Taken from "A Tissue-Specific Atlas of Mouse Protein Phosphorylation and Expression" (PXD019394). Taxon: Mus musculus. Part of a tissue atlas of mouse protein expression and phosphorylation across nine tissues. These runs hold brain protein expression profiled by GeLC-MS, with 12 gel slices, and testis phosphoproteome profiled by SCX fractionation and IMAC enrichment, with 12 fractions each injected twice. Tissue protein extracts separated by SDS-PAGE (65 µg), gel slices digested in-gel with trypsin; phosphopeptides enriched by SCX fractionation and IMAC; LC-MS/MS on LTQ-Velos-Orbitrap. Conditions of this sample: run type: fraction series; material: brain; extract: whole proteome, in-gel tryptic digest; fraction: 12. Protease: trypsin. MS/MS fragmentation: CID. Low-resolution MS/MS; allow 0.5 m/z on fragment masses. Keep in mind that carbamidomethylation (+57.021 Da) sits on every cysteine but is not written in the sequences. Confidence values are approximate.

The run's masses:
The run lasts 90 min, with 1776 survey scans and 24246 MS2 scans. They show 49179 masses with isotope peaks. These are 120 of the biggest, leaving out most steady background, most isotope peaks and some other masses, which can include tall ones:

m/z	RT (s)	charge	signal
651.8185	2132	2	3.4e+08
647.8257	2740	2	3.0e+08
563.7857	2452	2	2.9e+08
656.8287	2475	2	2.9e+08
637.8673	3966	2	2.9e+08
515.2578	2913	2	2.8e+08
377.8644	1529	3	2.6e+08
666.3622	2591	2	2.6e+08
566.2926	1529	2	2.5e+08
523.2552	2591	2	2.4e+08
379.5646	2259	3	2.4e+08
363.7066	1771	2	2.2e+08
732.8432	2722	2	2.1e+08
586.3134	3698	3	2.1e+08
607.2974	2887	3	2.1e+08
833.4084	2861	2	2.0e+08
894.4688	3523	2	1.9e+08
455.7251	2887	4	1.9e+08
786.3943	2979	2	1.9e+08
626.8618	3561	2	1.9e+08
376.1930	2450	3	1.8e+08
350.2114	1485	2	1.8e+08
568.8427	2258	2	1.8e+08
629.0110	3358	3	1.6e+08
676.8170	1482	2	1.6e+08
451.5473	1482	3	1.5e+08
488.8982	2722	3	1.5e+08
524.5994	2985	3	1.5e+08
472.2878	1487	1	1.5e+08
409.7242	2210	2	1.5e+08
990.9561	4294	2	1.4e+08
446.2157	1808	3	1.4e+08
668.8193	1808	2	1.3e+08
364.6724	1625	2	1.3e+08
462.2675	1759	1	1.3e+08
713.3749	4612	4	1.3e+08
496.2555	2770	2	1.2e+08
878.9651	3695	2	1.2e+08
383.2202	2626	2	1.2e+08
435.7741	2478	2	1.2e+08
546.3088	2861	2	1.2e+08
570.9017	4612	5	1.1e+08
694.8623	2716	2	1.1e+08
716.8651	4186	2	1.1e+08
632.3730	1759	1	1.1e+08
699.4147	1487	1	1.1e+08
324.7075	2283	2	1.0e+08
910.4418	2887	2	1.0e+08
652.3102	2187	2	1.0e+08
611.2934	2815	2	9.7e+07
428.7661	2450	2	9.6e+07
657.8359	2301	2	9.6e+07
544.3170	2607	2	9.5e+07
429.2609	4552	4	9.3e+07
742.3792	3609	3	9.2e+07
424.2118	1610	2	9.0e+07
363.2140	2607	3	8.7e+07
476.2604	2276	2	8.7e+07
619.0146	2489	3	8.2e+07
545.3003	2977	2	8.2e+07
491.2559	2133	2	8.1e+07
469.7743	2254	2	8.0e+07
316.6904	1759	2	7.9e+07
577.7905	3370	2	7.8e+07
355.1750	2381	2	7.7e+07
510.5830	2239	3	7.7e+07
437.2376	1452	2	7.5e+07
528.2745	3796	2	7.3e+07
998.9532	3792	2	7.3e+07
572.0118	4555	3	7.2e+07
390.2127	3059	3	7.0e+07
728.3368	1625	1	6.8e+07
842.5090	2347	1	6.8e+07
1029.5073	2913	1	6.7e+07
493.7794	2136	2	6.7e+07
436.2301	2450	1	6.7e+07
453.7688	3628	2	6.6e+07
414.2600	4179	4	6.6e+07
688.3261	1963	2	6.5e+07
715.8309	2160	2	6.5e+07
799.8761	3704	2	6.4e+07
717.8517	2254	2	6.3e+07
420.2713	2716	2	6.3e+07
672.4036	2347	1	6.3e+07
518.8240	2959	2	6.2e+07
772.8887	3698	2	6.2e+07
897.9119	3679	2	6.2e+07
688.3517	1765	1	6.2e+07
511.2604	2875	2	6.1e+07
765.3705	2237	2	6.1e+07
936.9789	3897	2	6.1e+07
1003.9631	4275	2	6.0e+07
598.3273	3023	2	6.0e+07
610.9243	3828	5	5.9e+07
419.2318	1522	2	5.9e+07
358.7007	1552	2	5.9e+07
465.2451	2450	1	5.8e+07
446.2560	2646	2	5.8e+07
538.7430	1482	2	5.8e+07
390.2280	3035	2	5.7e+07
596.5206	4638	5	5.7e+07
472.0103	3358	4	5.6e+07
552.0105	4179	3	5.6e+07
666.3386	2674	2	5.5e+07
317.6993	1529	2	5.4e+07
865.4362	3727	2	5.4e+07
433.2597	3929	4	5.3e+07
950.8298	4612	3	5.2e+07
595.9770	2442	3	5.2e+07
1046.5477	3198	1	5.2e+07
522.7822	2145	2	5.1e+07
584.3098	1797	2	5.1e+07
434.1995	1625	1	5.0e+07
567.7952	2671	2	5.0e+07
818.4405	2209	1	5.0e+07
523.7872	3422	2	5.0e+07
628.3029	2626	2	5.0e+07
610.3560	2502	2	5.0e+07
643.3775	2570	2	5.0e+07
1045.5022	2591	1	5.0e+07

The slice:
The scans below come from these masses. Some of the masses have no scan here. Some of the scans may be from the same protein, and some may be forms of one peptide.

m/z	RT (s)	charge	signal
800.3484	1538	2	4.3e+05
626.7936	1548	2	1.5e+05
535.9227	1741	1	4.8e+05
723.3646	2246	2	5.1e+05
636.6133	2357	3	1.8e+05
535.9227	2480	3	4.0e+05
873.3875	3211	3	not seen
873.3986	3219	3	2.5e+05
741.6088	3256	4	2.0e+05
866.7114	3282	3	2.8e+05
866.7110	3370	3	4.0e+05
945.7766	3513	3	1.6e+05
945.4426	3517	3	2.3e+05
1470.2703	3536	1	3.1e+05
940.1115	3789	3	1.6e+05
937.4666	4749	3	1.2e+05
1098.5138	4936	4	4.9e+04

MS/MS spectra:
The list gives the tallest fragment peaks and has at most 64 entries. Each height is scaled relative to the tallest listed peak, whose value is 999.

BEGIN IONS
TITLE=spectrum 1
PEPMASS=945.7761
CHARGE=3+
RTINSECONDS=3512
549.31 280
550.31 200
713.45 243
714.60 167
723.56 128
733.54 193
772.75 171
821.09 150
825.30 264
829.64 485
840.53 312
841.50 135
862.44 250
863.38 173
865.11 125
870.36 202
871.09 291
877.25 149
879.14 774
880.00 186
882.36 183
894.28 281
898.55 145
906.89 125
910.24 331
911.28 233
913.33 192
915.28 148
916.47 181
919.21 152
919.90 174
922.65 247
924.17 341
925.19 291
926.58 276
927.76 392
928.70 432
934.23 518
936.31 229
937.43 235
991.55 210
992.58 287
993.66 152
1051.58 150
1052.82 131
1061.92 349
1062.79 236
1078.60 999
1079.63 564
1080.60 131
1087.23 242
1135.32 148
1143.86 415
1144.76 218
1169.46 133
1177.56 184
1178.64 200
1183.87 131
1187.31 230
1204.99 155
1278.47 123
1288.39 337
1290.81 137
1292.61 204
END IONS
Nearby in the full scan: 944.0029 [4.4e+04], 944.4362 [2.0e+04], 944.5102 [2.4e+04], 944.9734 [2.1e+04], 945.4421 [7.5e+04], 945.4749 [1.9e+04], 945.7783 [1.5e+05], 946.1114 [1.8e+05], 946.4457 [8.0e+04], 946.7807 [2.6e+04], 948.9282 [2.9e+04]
Peak identities:
- 549.31: y5
- 733.54: y7
- 862.44: y8
- 991.55: y9
- 1078.60: y10
- 1177.56: y11
- 1292.61: y12
- 1061.92: y19^2
- 1183.87: y21^2
- 713.45: b6
- 829.64: b14^2
- 879.14: b15^2
- 922.65: b16^2
- 1051.58: b18^2
- 1087.23: b19^2
- 1143.86: b20^2
- 1187.31: b21^2
- 1288.39: b23^2
- 863.38: y8 iso1
- 1079.63: y10 iso1
Proposed peptides:
1) SPQRPFPM[Oxidation]IDENNDVSEEALSSDIK selected as M+1 - 75%
2) SPQRPFPM[Oxidation]IDENN[Deamidated]DVSEEALSSDIK - 10%
3) SPQRPFPM[Oxidation]IDEN[Deamidated]NDVSEEALSSDIK - 10%
A deamidated peptide is hard to tell from a heavier isotope of the unmodified one.
From: Isoform 2 of DNA repair protein SWI5 homolog (Swi5, Q8K3D3-2) (or a close relative)

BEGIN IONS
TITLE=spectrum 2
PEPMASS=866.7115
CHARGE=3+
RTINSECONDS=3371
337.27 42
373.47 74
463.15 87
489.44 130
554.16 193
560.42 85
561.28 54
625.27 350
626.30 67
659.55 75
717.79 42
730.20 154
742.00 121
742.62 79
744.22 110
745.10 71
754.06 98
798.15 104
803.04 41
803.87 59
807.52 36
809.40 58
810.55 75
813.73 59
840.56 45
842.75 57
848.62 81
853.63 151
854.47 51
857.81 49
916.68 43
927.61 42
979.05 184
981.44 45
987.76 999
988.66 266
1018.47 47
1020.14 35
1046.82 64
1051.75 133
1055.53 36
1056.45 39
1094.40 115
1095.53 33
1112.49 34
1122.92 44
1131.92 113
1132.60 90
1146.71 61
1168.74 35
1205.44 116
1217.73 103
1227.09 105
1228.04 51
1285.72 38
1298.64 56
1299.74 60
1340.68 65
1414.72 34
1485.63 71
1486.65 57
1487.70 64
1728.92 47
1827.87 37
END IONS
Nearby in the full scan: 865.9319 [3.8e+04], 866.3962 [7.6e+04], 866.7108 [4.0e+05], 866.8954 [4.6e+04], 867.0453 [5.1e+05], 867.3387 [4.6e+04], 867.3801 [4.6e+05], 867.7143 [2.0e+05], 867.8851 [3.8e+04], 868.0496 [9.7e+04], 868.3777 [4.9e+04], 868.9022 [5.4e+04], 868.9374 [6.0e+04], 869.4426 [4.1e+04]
Peak identities:
- 489.44: y4
- 560.42: y5
- 659.55: y6
- 916.68: y8
- 1146.71: y10
- 1217.73: y11
- 744.22: y14^2
- 987.76: y19^2
- 1051.75: y21^2
- 1131.92: y22^2
- 1205.44: y23^2
- 337.27: b2
- 554.16: b4
- 625.27: b5
- 809.40: b7
- 981.44: b9
- 1112.49: b10
- 1020.14: b19^2
- 1055.53: b20^2
- 1094.40: b10-18
- 626.30: b5 iso1
- 1095.53: b10-18 iso1
Proposed peptides:
1) [Acetyl]-M[Oxidation]M[Oxidation]CGAPSATMPATAETQEVADQVK - 99%
From: Cystatin-B (Cstb, Q62426)

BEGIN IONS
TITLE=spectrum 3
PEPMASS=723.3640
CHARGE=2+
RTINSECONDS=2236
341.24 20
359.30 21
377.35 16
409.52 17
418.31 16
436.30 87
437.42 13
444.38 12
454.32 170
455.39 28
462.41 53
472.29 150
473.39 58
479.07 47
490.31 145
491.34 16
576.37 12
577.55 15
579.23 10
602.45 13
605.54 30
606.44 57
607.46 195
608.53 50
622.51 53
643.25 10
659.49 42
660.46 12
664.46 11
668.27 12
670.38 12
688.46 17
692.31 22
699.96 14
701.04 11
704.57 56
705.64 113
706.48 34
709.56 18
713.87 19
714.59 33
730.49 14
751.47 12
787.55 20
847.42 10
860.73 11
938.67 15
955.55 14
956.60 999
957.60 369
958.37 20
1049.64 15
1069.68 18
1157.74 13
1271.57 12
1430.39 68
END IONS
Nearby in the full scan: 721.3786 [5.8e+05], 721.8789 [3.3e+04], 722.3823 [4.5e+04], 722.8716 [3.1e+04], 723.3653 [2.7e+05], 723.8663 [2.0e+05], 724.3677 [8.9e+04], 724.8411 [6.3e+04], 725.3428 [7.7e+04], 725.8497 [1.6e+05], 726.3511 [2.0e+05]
Peak identities:
- 473.39: y4
- 602.45: y5
- 659.49: y6
- 956.60: y9
- 479.07: y9^2
- 622.51: y12^2
- 490.31: b5
- 787.55: b8
- 359.30: b4-18
- 472.29: b5-18
- 462.41: a5
- 714.59: p-18^2
- 491.34: b5 iso1
- 660.46: y6 iso1
- 957.60: y9 iso1
Proposed peptides:
1) TTSSIPEAGEGQIR - 99%
From: Iron-sulfur cluster assembly 2 homolog, mitochondrial (Isca2, Q9DCB8)

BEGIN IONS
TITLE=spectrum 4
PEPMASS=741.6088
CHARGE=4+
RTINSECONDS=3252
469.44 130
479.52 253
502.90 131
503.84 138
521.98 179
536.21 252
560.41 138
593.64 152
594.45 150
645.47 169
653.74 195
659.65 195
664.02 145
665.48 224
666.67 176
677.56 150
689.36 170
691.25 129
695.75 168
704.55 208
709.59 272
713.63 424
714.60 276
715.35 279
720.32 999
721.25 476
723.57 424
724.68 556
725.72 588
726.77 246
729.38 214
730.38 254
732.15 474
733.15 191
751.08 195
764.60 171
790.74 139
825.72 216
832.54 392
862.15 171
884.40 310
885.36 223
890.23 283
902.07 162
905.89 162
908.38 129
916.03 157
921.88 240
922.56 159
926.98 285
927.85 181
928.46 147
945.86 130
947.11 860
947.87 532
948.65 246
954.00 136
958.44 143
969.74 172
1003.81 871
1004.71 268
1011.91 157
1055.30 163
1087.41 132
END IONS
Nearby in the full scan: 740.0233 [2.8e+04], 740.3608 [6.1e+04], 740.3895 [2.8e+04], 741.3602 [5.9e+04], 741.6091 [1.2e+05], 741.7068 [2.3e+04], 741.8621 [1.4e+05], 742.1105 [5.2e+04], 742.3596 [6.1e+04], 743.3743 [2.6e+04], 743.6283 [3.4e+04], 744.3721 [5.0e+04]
Peak identities:
- 677.56: y6
- 947.11: y17^2
- 1003.81: y18^2
- 884.40: y23^3
- 922.56: b16^2
Proposed peptides:
1) SPQRPFPM[Oxidation]IDENNDVSEEALSSDIKK selected as M+1 - 60%
2) SPQRPFPM[Oxidation]IDEN[Deamidated]NDVSEEALSSDIKK - 10%
3) SPQ[Deamidated]RPFPM[Oxidation]IDENNDVSEEALSSDIKK - 5%
4) SPQRPFPM[Oxidation]IDENN[Deamidated]DVSEEALSSDIKK - 5%
From: Isoform 2 of DNA repair protein SWI5 homolog (Swi5, Q8K3D3-2) (or a close relative)

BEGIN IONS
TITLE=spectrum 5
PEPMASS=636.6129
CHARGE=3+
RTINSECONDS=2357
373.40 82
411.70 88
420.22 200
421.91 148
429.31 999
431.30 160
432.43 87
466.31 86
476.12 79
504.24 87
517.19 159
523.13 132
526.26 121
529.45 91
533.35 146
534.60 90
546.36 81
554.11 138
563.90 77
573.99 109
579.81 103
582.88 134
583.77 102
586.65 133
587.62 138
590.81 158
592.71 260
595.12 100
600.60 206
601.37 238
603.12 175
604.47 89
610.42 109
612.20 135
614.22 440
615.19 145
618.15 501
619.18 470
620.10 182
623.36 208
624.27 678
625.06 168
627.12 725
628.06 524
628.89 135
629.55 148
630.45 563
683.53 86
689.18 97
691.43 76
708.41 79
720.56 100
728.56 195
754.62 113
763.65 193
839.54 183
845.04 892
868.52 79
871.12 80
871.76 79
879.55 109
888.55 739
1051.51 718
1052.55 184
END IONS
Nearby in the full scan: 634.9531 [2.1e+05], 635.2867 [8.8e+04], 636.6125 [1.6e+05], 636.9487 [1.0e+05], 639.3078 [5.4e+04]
Peak identities:
- 429.31: b7^2
- 590.81: b10^2
- 683.53: b12^2
- 763.65: b13^2
- 845.04: b14^2
- 888.55: b15^2
- 526.26: b9^2 or y4-17
- 1051.51: y9 or b9
Proposed peptides:
1) ENM[Oxidation]KLPQPPEGQCYSN - 99%
From: Ubiquitin-conjugating enzyme E2 variant 1 (Ube2v1, Q9CZY3)

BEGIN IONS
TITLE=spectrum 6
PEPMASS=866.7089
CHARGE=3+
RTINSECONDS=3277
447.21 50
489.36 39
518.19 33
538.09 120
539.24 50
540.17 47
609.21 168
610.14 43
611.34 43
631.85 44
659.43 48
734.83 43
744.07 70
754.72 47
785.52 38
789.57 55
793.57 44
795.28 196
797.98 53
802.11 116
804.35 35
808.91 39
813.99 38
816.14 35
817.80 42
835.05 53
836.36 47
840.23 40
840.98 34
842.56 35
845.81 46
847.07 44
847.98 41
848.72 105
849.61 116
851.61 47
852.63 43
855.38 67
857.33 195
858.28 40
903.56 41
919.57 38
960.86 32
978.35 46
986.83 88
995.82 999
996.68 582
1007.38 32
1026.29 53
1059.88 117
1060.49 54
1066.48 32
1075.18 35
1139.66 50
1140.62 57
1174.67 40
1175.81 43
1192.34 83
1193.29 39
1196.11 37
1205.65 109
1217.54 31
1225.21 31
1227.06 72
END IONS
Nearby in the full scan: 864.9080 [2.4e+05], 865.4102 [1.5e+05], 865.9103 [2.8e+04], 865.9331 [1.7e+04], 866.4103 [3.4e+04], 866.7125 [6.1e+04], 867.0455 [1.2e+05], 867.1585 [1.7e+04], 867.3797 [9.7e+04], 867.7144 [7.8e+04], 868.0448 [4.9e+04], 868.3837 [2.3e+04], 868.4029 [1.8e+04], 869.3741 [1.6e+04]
The same precursor as scan 2, but 2 min earlier. A modification may sit on another residue here, which would move the fragments between the two sites. Recurring here: scan 2's y4, y6 and y14^2.
Peak identities:
- 489.36: y4
- 659.43: y6
- 744.07: y14^2
- 903.56: y17^2
- 995.82: y19^2
- 1059.88: y21^2
- 1139.66: y22^2
- 538.09: b4
- 609.21: b5
- 986.83: y19-18^2 or y19-17^2
- 539.24: b4 iso1
- 610.14: b5 iso1
Proposed peptides:
1) [Acetyl]-M[Oxidation]MCGAPSATM[Oxidation]PATAETQEVADQVK - 50%
2) [Acetyl]-MM[Oxidation]CGAPSATM[Oxidation]PATAETQEVADQVK - 35%
The peaks do not settle the modification site.
From: Cystatin-B (Cstb, Q62426)

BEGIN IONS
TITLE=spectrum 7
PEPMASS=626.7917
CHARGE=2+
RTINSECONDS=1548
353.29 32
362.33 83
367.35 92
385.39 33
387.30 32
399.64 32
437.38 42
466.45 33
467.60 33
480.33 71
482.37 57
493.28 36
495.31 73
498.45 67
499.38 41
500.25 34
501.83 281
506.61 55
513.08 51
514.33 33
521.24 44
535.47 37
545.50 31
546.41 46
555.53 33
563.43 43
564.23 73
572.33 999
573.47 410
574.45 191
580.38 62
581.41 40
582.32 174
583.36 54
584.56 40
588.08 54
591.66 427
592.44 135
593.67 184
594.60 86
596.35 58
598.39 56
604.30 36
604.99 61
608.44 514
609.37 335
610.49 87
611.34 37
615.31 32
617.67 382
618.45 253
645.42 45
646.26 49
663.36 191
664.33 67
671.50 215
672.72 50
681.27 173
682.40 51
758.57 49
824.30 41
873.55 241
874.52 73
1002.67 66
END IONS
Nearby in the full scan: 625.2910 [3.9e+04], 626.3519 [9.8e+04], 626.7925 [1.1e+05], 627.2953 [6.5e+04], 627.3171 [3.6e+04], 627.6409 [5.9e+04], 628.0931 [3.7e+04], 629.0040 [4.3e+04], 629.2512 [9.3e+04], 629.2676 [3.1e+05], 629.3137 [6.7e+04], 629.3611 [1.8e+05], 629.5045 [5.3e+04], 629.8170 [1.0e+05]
Peak identities:
- 572.33: y5
- 671.50: y6
- 758.57: y7
- 873.55: y8
- 1002.67: y9
- 501.83: y9^2
- 495.31: b4
- 582.32: b5
- 681.27: b6
- 387.30: y3-17
- 362.33: b3-18
- 564.23: b5-18
- 663.36: b6-18
- 617.67: p-18^2
- 573.47: y5 iso1
- 583.36: b5 iso1
- 682.40: b6 iso1
- 874.52: y8 iso1
Proposed peptides:
1) YSEN[Deamidated]SVPATQR - 99%
From: Gene model 561, (NCBI) (Smim26, Q3V460)

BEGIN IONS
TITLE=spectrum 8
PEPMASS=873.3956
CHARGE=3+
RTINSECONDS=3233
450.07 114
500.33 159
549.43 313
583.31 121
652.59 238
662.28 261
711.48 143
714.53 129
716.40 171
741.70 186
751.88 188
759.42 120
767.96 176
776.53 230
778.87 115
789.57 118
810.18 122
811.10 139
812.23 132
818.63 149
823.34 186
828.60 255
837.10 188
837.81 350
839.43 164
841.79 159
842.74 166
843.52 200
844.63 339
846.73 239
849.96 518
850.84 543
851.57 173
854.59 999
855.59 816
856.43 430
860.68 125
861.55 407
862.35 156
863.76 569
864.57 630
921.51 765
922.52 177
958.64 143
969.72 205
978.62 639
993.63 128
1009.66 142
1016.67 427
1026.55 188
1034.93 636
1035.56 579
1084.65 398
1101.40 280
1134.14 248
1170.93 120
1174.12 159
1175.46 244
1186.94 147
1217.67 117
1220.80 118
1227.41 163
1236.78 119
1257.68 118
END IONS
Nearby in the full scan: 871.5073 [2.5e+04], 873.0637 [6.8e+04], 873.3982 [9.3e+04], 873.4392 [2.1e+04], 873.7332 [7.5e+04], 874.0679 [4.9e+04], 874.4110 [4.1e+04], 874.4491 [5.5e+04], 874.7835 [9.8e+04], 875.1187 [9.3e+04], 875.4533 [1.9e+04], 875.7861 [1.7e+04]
Peak identities:
- 711.48: y7
- 958.64: y9
- 1175.46: y11
- 652.59: y12^2
- 716.40: y13^2
- 751.88: y14^2
- 864.57: y16^2
- 921.51: y17^2
- 978.62: y18^2
- 1034.93: y19^2
- 1084.65: y20^2
- 450.07: b4
- 549.43: b5
- 662.28: b6
- 776.53: b7
- 759.42: b7-17
- 1134.14: b21-18^2
Proposed peptides:
1) SSFQVLNNPQAQQGCSCGSSFSVK selected as M+1 - 60%
2) SSFQVLN[Deamidated]NPQAQQGCSCGSSFSVK - 15%
3) SSFQVLNN[Deamidated]PQAQQGCSCGSSFSVK - 10%
From: Iron-sulfur cluster assembly 2 homolog, mitochondrial (Isca2, Q9DCB8)

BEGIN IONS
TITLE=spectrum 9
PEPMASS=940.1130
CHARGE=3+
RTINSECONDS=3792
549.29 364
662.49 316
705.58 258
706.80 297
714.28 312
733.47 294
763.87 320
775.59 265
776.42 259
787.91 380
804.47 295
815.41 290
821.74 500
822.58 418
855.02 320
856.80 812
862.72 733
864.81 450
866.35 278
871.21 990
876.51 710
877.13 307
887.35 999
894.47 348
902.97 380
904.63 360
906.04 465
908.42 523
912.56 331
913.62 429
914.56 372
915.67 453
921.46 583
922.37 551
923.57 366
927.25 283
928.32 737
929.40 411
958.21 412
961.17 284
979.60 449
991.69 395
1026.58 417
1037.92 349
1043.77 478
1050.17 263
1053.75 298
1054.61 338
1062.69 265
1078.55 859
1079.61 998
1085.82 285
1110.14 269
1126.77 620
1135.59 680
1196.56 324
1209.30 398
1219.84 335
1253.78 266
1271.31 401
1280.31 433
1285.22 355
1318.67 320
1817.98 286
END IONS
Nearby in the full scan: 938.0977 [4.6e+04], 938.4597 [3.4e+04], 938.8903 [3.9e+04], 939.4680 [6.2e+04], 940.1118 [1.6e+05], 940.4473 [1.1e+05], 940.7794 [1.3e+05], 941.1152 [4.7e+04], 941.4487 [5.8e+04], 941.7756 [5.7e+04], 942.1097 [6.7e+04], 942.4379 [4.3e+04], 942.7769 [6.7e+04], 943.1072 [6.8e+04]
Peak identities:
- 549.29: y5
- 662.49: y6
- 733.47: y7
- 991.69: y9
- 1078.55: y10
- 1053.75: y19^2
- 1253.78: y22^2
- 1054.61: b9
- 706.80: b12^2
- 763.87: b13^2
- 821.74: b14^2
- 871.21: b15^2
- 1043.77: b18^2
- 1135.59: b20^2
- 1280.31: b23^2
- 1126.77: y20^2 or b20-18^2
Proposed peptides:
1) SPQRPFPMIDENNDVSEEALSSDIK - 99%
From: Isoform 2 of DNA repair protein SWI5 homolog (Swi5, Q8K3D3-2) (or a close relative)

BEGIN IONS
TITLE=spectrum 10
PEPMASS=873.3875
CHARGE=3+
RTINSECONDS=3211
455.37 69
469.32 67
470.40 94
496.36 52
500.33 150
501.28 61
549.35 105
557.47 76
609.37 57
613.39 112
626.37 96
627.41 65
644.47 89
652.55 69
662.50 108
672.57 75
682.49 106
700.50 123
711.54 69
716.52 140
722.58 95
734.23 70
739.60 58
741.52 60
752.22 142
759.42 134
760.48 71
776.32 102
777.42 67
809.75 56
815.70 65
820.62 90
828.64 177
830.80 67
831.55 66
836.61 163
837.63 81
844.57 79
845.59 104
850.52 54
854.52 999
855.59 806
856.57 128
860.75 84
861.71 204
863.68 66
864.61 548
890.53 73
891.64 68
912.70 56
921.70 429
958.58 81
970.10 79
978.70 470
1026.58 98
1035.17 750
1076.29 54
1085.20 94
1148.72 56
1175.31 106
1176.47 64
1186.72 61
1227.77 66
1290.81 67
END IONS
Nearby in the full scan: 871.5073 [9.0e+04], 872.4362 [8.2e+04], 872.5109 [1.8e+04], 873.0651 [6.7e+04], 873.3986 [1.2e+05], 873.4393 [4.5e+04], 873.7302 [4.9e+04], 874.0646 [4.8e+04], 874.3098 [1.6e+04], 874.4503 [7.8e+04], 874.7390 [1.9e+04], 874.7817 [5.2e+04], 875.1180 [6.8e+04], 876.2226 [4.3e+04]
Peak identities:
- 711.54: y7
- 958.58: y9
- 1175.31: y11
- 752.22: y14^2
- 864.61: y16^2
- 921.70: y17^2
- 978.70: y18^2
- 1035.17: y19^2
- 1085.20: y20^2
- 662.50: b6
- 776.32: b7
- 890.53: b8
- 1186.72: b11
- 722.58: b13^2
- 759.42: b7-17
- 549.35: b5 or y5-18
- 1026.58: b19^2 or y19-18^2
- 760.48: b7-17 iso1
- 1176.47: y11 iso1
Proposed peptides:
1) SSFQVLNNPQAQQ[Deamidated]GCSCGSSFSVK - 30%
2) SSFQVLNNPQAQ[Deamidated]QGCSCGSSFSVK - 20%
3) SSFQVLN[Deamidated]NPQAQQGCSCGSSFSVK - 20%
4) SSFQVLNN[Deamidated]PQAQQGCSCGSSFSVK - 15%
The peaks do not settle the modification site.
From: Iron-sulfur cluster assembly 2 homolog, mitochondrial (Isca2, Q9DCB8)

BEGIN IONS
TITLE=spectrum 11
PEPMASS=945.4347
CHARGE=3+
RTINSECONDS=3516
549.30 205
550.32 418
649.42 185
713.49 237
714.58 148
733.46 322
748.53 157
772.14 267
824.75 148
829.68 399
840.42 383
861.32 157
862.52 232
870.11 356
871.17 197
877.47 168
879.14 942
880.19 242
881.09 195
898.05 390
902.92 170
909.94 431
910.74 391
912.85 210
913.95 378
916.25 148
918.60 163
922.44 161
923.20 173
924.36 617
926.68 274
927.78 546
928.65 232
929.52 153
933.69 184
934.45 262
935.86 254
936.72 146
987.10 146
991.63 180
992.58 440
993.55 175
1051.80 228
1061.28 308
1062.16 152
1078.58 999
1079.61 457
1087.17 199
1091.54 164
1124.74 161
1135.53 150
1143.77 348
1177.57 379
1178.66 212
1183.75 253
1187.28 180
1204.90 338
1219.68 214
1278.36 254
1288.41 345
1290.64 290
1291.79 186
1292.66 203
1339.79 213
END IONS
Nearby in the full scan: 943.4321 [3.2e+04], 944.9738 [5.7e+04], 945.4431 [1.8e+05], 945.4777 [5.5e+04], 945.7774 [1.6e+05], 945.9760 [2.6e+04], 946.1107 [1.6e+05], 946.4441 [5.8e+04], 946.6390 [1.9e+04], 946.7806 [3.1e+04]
Relative to scan 9, the neutral mass is about 15.97 Da heavier. Recurring here: that scan's y5, y7, y9 and y10. Shifted by that mass, divided by the ion's charge: scan 9's b13^2 to 772.14, b14^2 to 829.68, b15^2 to 879.14, b18^2 to 1051.80, b20^2 to 1143.77.
Peak identities:
- 549.30: y5
- 733.46: y7
- 862.52: y8
- 991.63: y9
- 1078.58: y10
- 1177.57: y11
- 1292.66: y12
- 1061.28: y19^2
- 1183.75: y21^2
- 713.49: b6
- 772.14: b13^2
- 829.68: b14^2
- 879.14: b15^2
- 922.44: b16^2
- 987.10: b17^2
- 1051.80: b18^2
- 1087.17: b19^2
- 1143.77: b20^2
- 1187.28: b21^2
- 1288.41: b23^2
- 870.11: b15-18^2
- 1079.61: y10 iso1
- 1178.66: y11 iso1
Proposed peptides:
1) SPQRPFPM[Oxidation]IDENNDVSEEALSSDIK - 90%
From: Isoform 2 of DNA repair protein SWI5 homolog (Swi5, Q8K3D3-2) (or a close relative)

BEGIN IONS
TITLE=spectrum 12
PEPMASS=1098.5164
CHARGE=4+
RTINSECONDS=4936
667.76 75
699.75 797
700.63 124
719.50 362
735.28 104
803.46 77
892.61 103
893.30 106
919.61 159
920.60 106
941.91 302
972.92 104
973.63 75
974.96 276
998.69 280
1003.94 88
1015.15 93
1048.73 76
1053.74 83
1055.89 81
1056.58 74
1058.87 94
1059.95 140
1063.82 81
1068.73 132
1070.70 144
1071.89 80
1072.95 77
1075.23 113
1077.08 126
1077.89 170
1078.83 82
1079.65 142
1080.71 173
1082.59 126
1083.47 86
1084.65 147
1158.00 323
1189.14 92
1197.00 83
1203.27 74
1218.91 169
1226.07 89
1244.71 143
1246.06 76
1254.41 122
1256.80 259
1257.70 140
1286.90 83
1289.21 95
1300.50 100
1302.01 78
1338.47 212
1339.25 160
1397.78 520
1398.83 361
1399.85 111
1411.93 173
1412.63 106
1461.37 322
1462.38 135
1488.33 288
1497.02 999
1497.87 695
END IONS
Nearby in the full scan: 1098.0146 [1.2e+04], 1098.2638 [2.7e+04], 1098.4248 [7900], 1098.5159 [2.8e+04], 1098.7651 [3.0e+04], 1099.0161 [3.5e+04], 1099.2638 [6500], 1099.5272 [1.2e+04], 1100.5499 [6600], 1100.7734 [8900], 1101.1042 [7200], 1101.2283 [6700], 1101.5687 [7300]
Peak identities:
- 719.50: y6
- 919.61: y8
- 1397.78: y13
- 699.75: y13^2
- 735.28: y14^2
- 1302.01: y35^3
- 1256.80: b23^2
- 1338.47: b24^2
- 1411.93: b25^2
- 1461.37: b26^2
- 1497.02: b27^2
- 973.63: b10-18
- 1398.83: y13 iso1
Proposed peptides:
1) SDNVAEGSCAEELLQNSNHVVEEYFVAPPGNISLPDM[Oxidation]VNK selected as M+2 - 70%
2) SDNVAEGSCAEELLQNSN[Deamidated]HVVEEYFVAPPGNISLPDM[Oxidation]VNK selected as M+1 - 5%
3) SDNVAEGSCAEELLQN[Deamidated]SNHVVEEYFVAPPGNISLPDM[Oxidation]VNK selected as M+1 - 5%
A deamidated peptide is hard to tell from a heavier isotope of the unmodified one.
From: Glutamyl-tRNA(Gln) amidotransferase subunit C, mitochondrial (Gatc, Q8CBY0), if the peptide is right

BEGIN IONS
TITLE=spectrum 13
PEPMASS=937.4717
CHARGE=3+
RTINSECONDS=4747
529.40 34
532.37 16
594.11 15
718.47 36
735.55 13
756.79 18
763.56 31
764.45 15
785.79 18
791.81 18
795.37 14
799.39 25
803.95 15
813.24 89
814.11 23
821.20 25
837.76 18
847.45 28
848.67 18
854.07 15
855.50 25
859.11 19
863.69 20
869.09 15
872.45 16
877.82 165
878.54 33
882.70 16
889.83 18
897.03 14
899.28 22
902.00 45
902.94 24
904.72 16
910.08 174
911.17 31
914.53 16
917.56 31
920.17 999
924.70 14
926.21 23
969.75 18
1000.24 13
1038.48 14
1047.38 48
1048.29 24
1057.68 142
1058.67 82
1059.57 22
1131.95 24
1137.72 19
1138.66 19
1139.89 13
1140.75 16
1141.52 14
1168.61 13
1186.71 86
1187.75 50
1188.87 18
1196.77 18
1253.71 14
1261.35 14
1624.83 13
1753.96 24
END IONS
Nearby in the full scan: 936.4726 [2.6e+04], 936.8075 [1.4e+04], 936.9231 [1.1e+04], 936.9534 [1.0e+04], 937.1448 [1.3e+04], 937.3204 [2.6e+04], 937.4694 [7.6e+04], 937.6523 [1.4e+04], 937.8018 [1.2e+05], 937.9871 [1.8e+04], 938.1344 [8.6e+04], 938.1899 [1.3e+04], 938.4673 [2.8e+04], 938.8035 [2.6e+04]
Peak identities:
- 718.47: y6
- 847.45: y7
- 1057.68: y9
- 529.40: y9^2
- 1186.71: y10
- 763.56: b15^2
- 813.24: b16^2
- 1753.96: b17
- 877.82: b17^2
- 926.21: b18^2
- 1058.67: y9 iso1
Proposed peptides:
1) AIAFADQLHAVDTDGVEPLESVLEDR - 90%
From: Glutamyl-tRNA(Gln) amidotransferase subunit C, mitochondrial (Gatc, Q8CBY0)

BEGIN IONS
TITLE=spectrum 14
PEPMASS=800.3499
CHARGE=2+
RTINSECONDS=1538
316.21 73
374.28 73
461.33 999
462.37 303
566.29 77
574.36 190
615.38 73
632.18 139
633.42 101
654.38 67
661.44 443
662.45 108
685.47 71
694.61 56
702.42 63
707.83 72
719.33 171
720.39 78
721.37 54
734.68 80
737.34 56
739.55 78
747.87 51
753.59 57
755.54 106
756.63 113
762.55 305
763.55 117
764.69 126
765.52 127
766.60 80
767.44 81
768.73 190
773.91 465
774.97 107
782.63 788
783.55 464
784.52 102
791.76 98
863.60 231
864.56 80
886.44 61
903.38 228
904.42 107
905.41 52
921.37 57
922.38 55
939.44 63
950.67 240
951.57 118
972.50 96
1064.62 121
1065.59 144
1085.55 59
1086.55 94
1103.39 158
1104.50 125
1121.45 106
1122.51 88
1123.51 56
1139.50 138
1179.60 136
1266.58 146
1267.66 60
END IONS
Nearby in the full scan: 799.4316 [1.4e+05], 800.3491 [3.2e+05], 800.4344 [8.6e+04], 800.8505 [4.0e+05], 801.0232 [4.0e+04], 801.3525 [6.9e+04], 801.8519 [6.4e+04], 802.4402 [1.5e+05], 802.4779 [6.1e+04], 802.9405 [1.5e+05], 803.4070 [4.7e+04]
Peak identities:
- 374.28: y3
- 461.33: y4
- 574.36: y5
- 661.44: y6
- 762.55: y7
- 863.60: y8
- 950.67: y9
- 1064.62: y10
- 1179.60: y11
- 1266.58: y12
- 737.34: b7
- 939.44: b9
- 1139.50: b11
- 316.21: b3-18
- 632.18: b6-18
- 719.33: b7-18
- 921.37: b9-18
- 1121.45: b11-18
- 462.37: y4 iso1
- 662.45: y6 iso1
- 763.55: y7 iso1
- 864.56: y8 iso1
- 951.57: y9 iso1
- 1267.66: y12 iso1
Proposed peptides:
1) EGM[Oxidation]SN[Deamidated]NSTTSISQAR - 65%
2) EGM[Oxidation]SNN[Deamidated]STTSISQAR - 35%
The peaks do not settle the modification site.
From: Guanine nucleotide-binding protein G(I)/G(S)/G(O) subunit gamma-4 (Gng4, P50153)

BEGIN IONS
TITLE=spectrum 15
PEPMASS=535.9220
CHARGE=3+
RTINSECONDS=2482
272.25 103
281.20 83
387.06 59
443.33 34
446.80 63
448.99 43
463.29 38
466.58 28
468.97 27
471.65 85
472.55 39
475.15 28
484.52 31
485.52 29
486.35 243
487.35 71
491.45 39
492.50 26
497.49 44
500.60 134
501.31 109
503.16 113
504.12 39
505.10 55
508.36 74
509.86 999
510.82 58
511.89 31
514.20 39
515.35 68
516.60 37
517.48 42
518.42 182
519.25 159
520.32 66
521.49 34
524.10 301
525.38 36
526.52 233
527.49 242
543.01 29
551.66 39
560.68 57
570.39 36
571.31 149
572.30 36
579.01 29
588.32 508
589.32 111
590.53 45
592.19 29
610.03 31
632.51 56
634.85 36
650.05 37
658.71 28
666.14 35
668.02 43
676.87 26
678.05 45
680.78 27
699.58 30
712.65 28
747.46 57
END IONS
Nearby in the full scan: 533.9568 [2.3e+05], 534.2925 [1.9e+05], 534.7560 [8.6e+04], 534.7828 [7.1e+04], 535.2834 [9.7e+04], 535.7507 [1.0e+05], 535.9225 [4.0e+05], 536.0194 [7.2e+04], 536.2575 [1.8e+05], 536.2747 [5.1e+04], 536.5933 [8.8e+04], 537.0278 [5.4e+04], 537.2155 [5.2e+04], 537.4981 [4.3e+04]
Peak identities: none
Proposed peptides: unknown

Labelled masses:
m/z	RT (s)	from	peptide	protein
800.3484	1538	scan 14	EGM[Oxidation]SN[Deamidated]NSTTSISQAR (site uncertain)	Gng4
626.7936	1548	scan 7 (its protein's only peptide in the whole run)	YSEN[Deamidated]SVPATQR	Smim26 (rests on one peptide)
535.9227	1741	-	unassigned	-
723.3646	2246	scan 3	TTSSIPEAGEGQIR	Isca2
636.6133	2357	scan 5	ENM[Oxidation]KLPQPPEGQCYSN	Ube2v1
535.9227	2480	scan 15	unassigned	-
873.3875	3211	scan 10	SSFQVLNNPQAQQ[Deamidated]GCSCGSSFSVK (site uncertain)	Isca2
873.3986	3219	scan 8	SSFQVLNNPQAQQGCSCGSSFSVK selected as M+1 (modification uncertain)	Isca2
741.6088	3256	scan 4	SPQRPFPM[Oxidation]IDENNDVSEEALSSDIKK selected as M+1 (modification uncertain)	Swi5 (or a close relative)
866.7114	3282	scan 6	[Acetyl]-M[Oxidation]MCGAPSATM[Oxidation]PATAETQEVADQVK (site uncertain)	Cstb
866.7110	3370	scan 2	[Acetyl]-M[Oxidation]M[Oxidation]CGAPSATMPATAETQEVADQVK	Cstb
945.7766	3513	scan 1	SPQRPFPM[Oxidation]IDENNDVSEEALSSDIK selected as M+1 (uncertain)	Swi5 (or a close relative)
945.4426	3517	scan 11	SPQRPFPM[Oxidation]IDENNDVSEEALSSDIK	Swi5 (or a close relative)
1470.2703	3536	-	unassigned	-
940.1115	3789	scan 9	SPQRPFPMIDENNDVSEEALSSDIK	Swi5 (or a close relative)
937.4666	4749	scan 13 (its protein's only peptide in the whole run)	AIAFADQLHAVDTDGVEPLESVLEDR	Gatc (rests on one peptide)
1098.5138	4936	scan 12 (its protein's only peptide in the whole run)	SDNVAEGSCAEELLQNSNHVVEEYFVAPPGNISLPDM[Oxidation]VNK selected as M+2 (uncertain)	Gatc, if the peptide is right (rests on one peptide)

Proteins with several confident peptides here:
- Scans 1, 4, 9 and 11: 2 peptides of Isoform 2 of DNA repair protein SWI5 homolog (Swi5, Q8K3D3-2). These scans cover residues 26-51 of its 121 residues. Each could also come from a close relative.
- Scans 3, 8 and 10: 2 peptides of Iron-sulfur cluster assembly 2 homolog, mitochondrial (Isca2, Q9DCB8). These scans cover residues 38-51 and 130-153 of its 154 residues.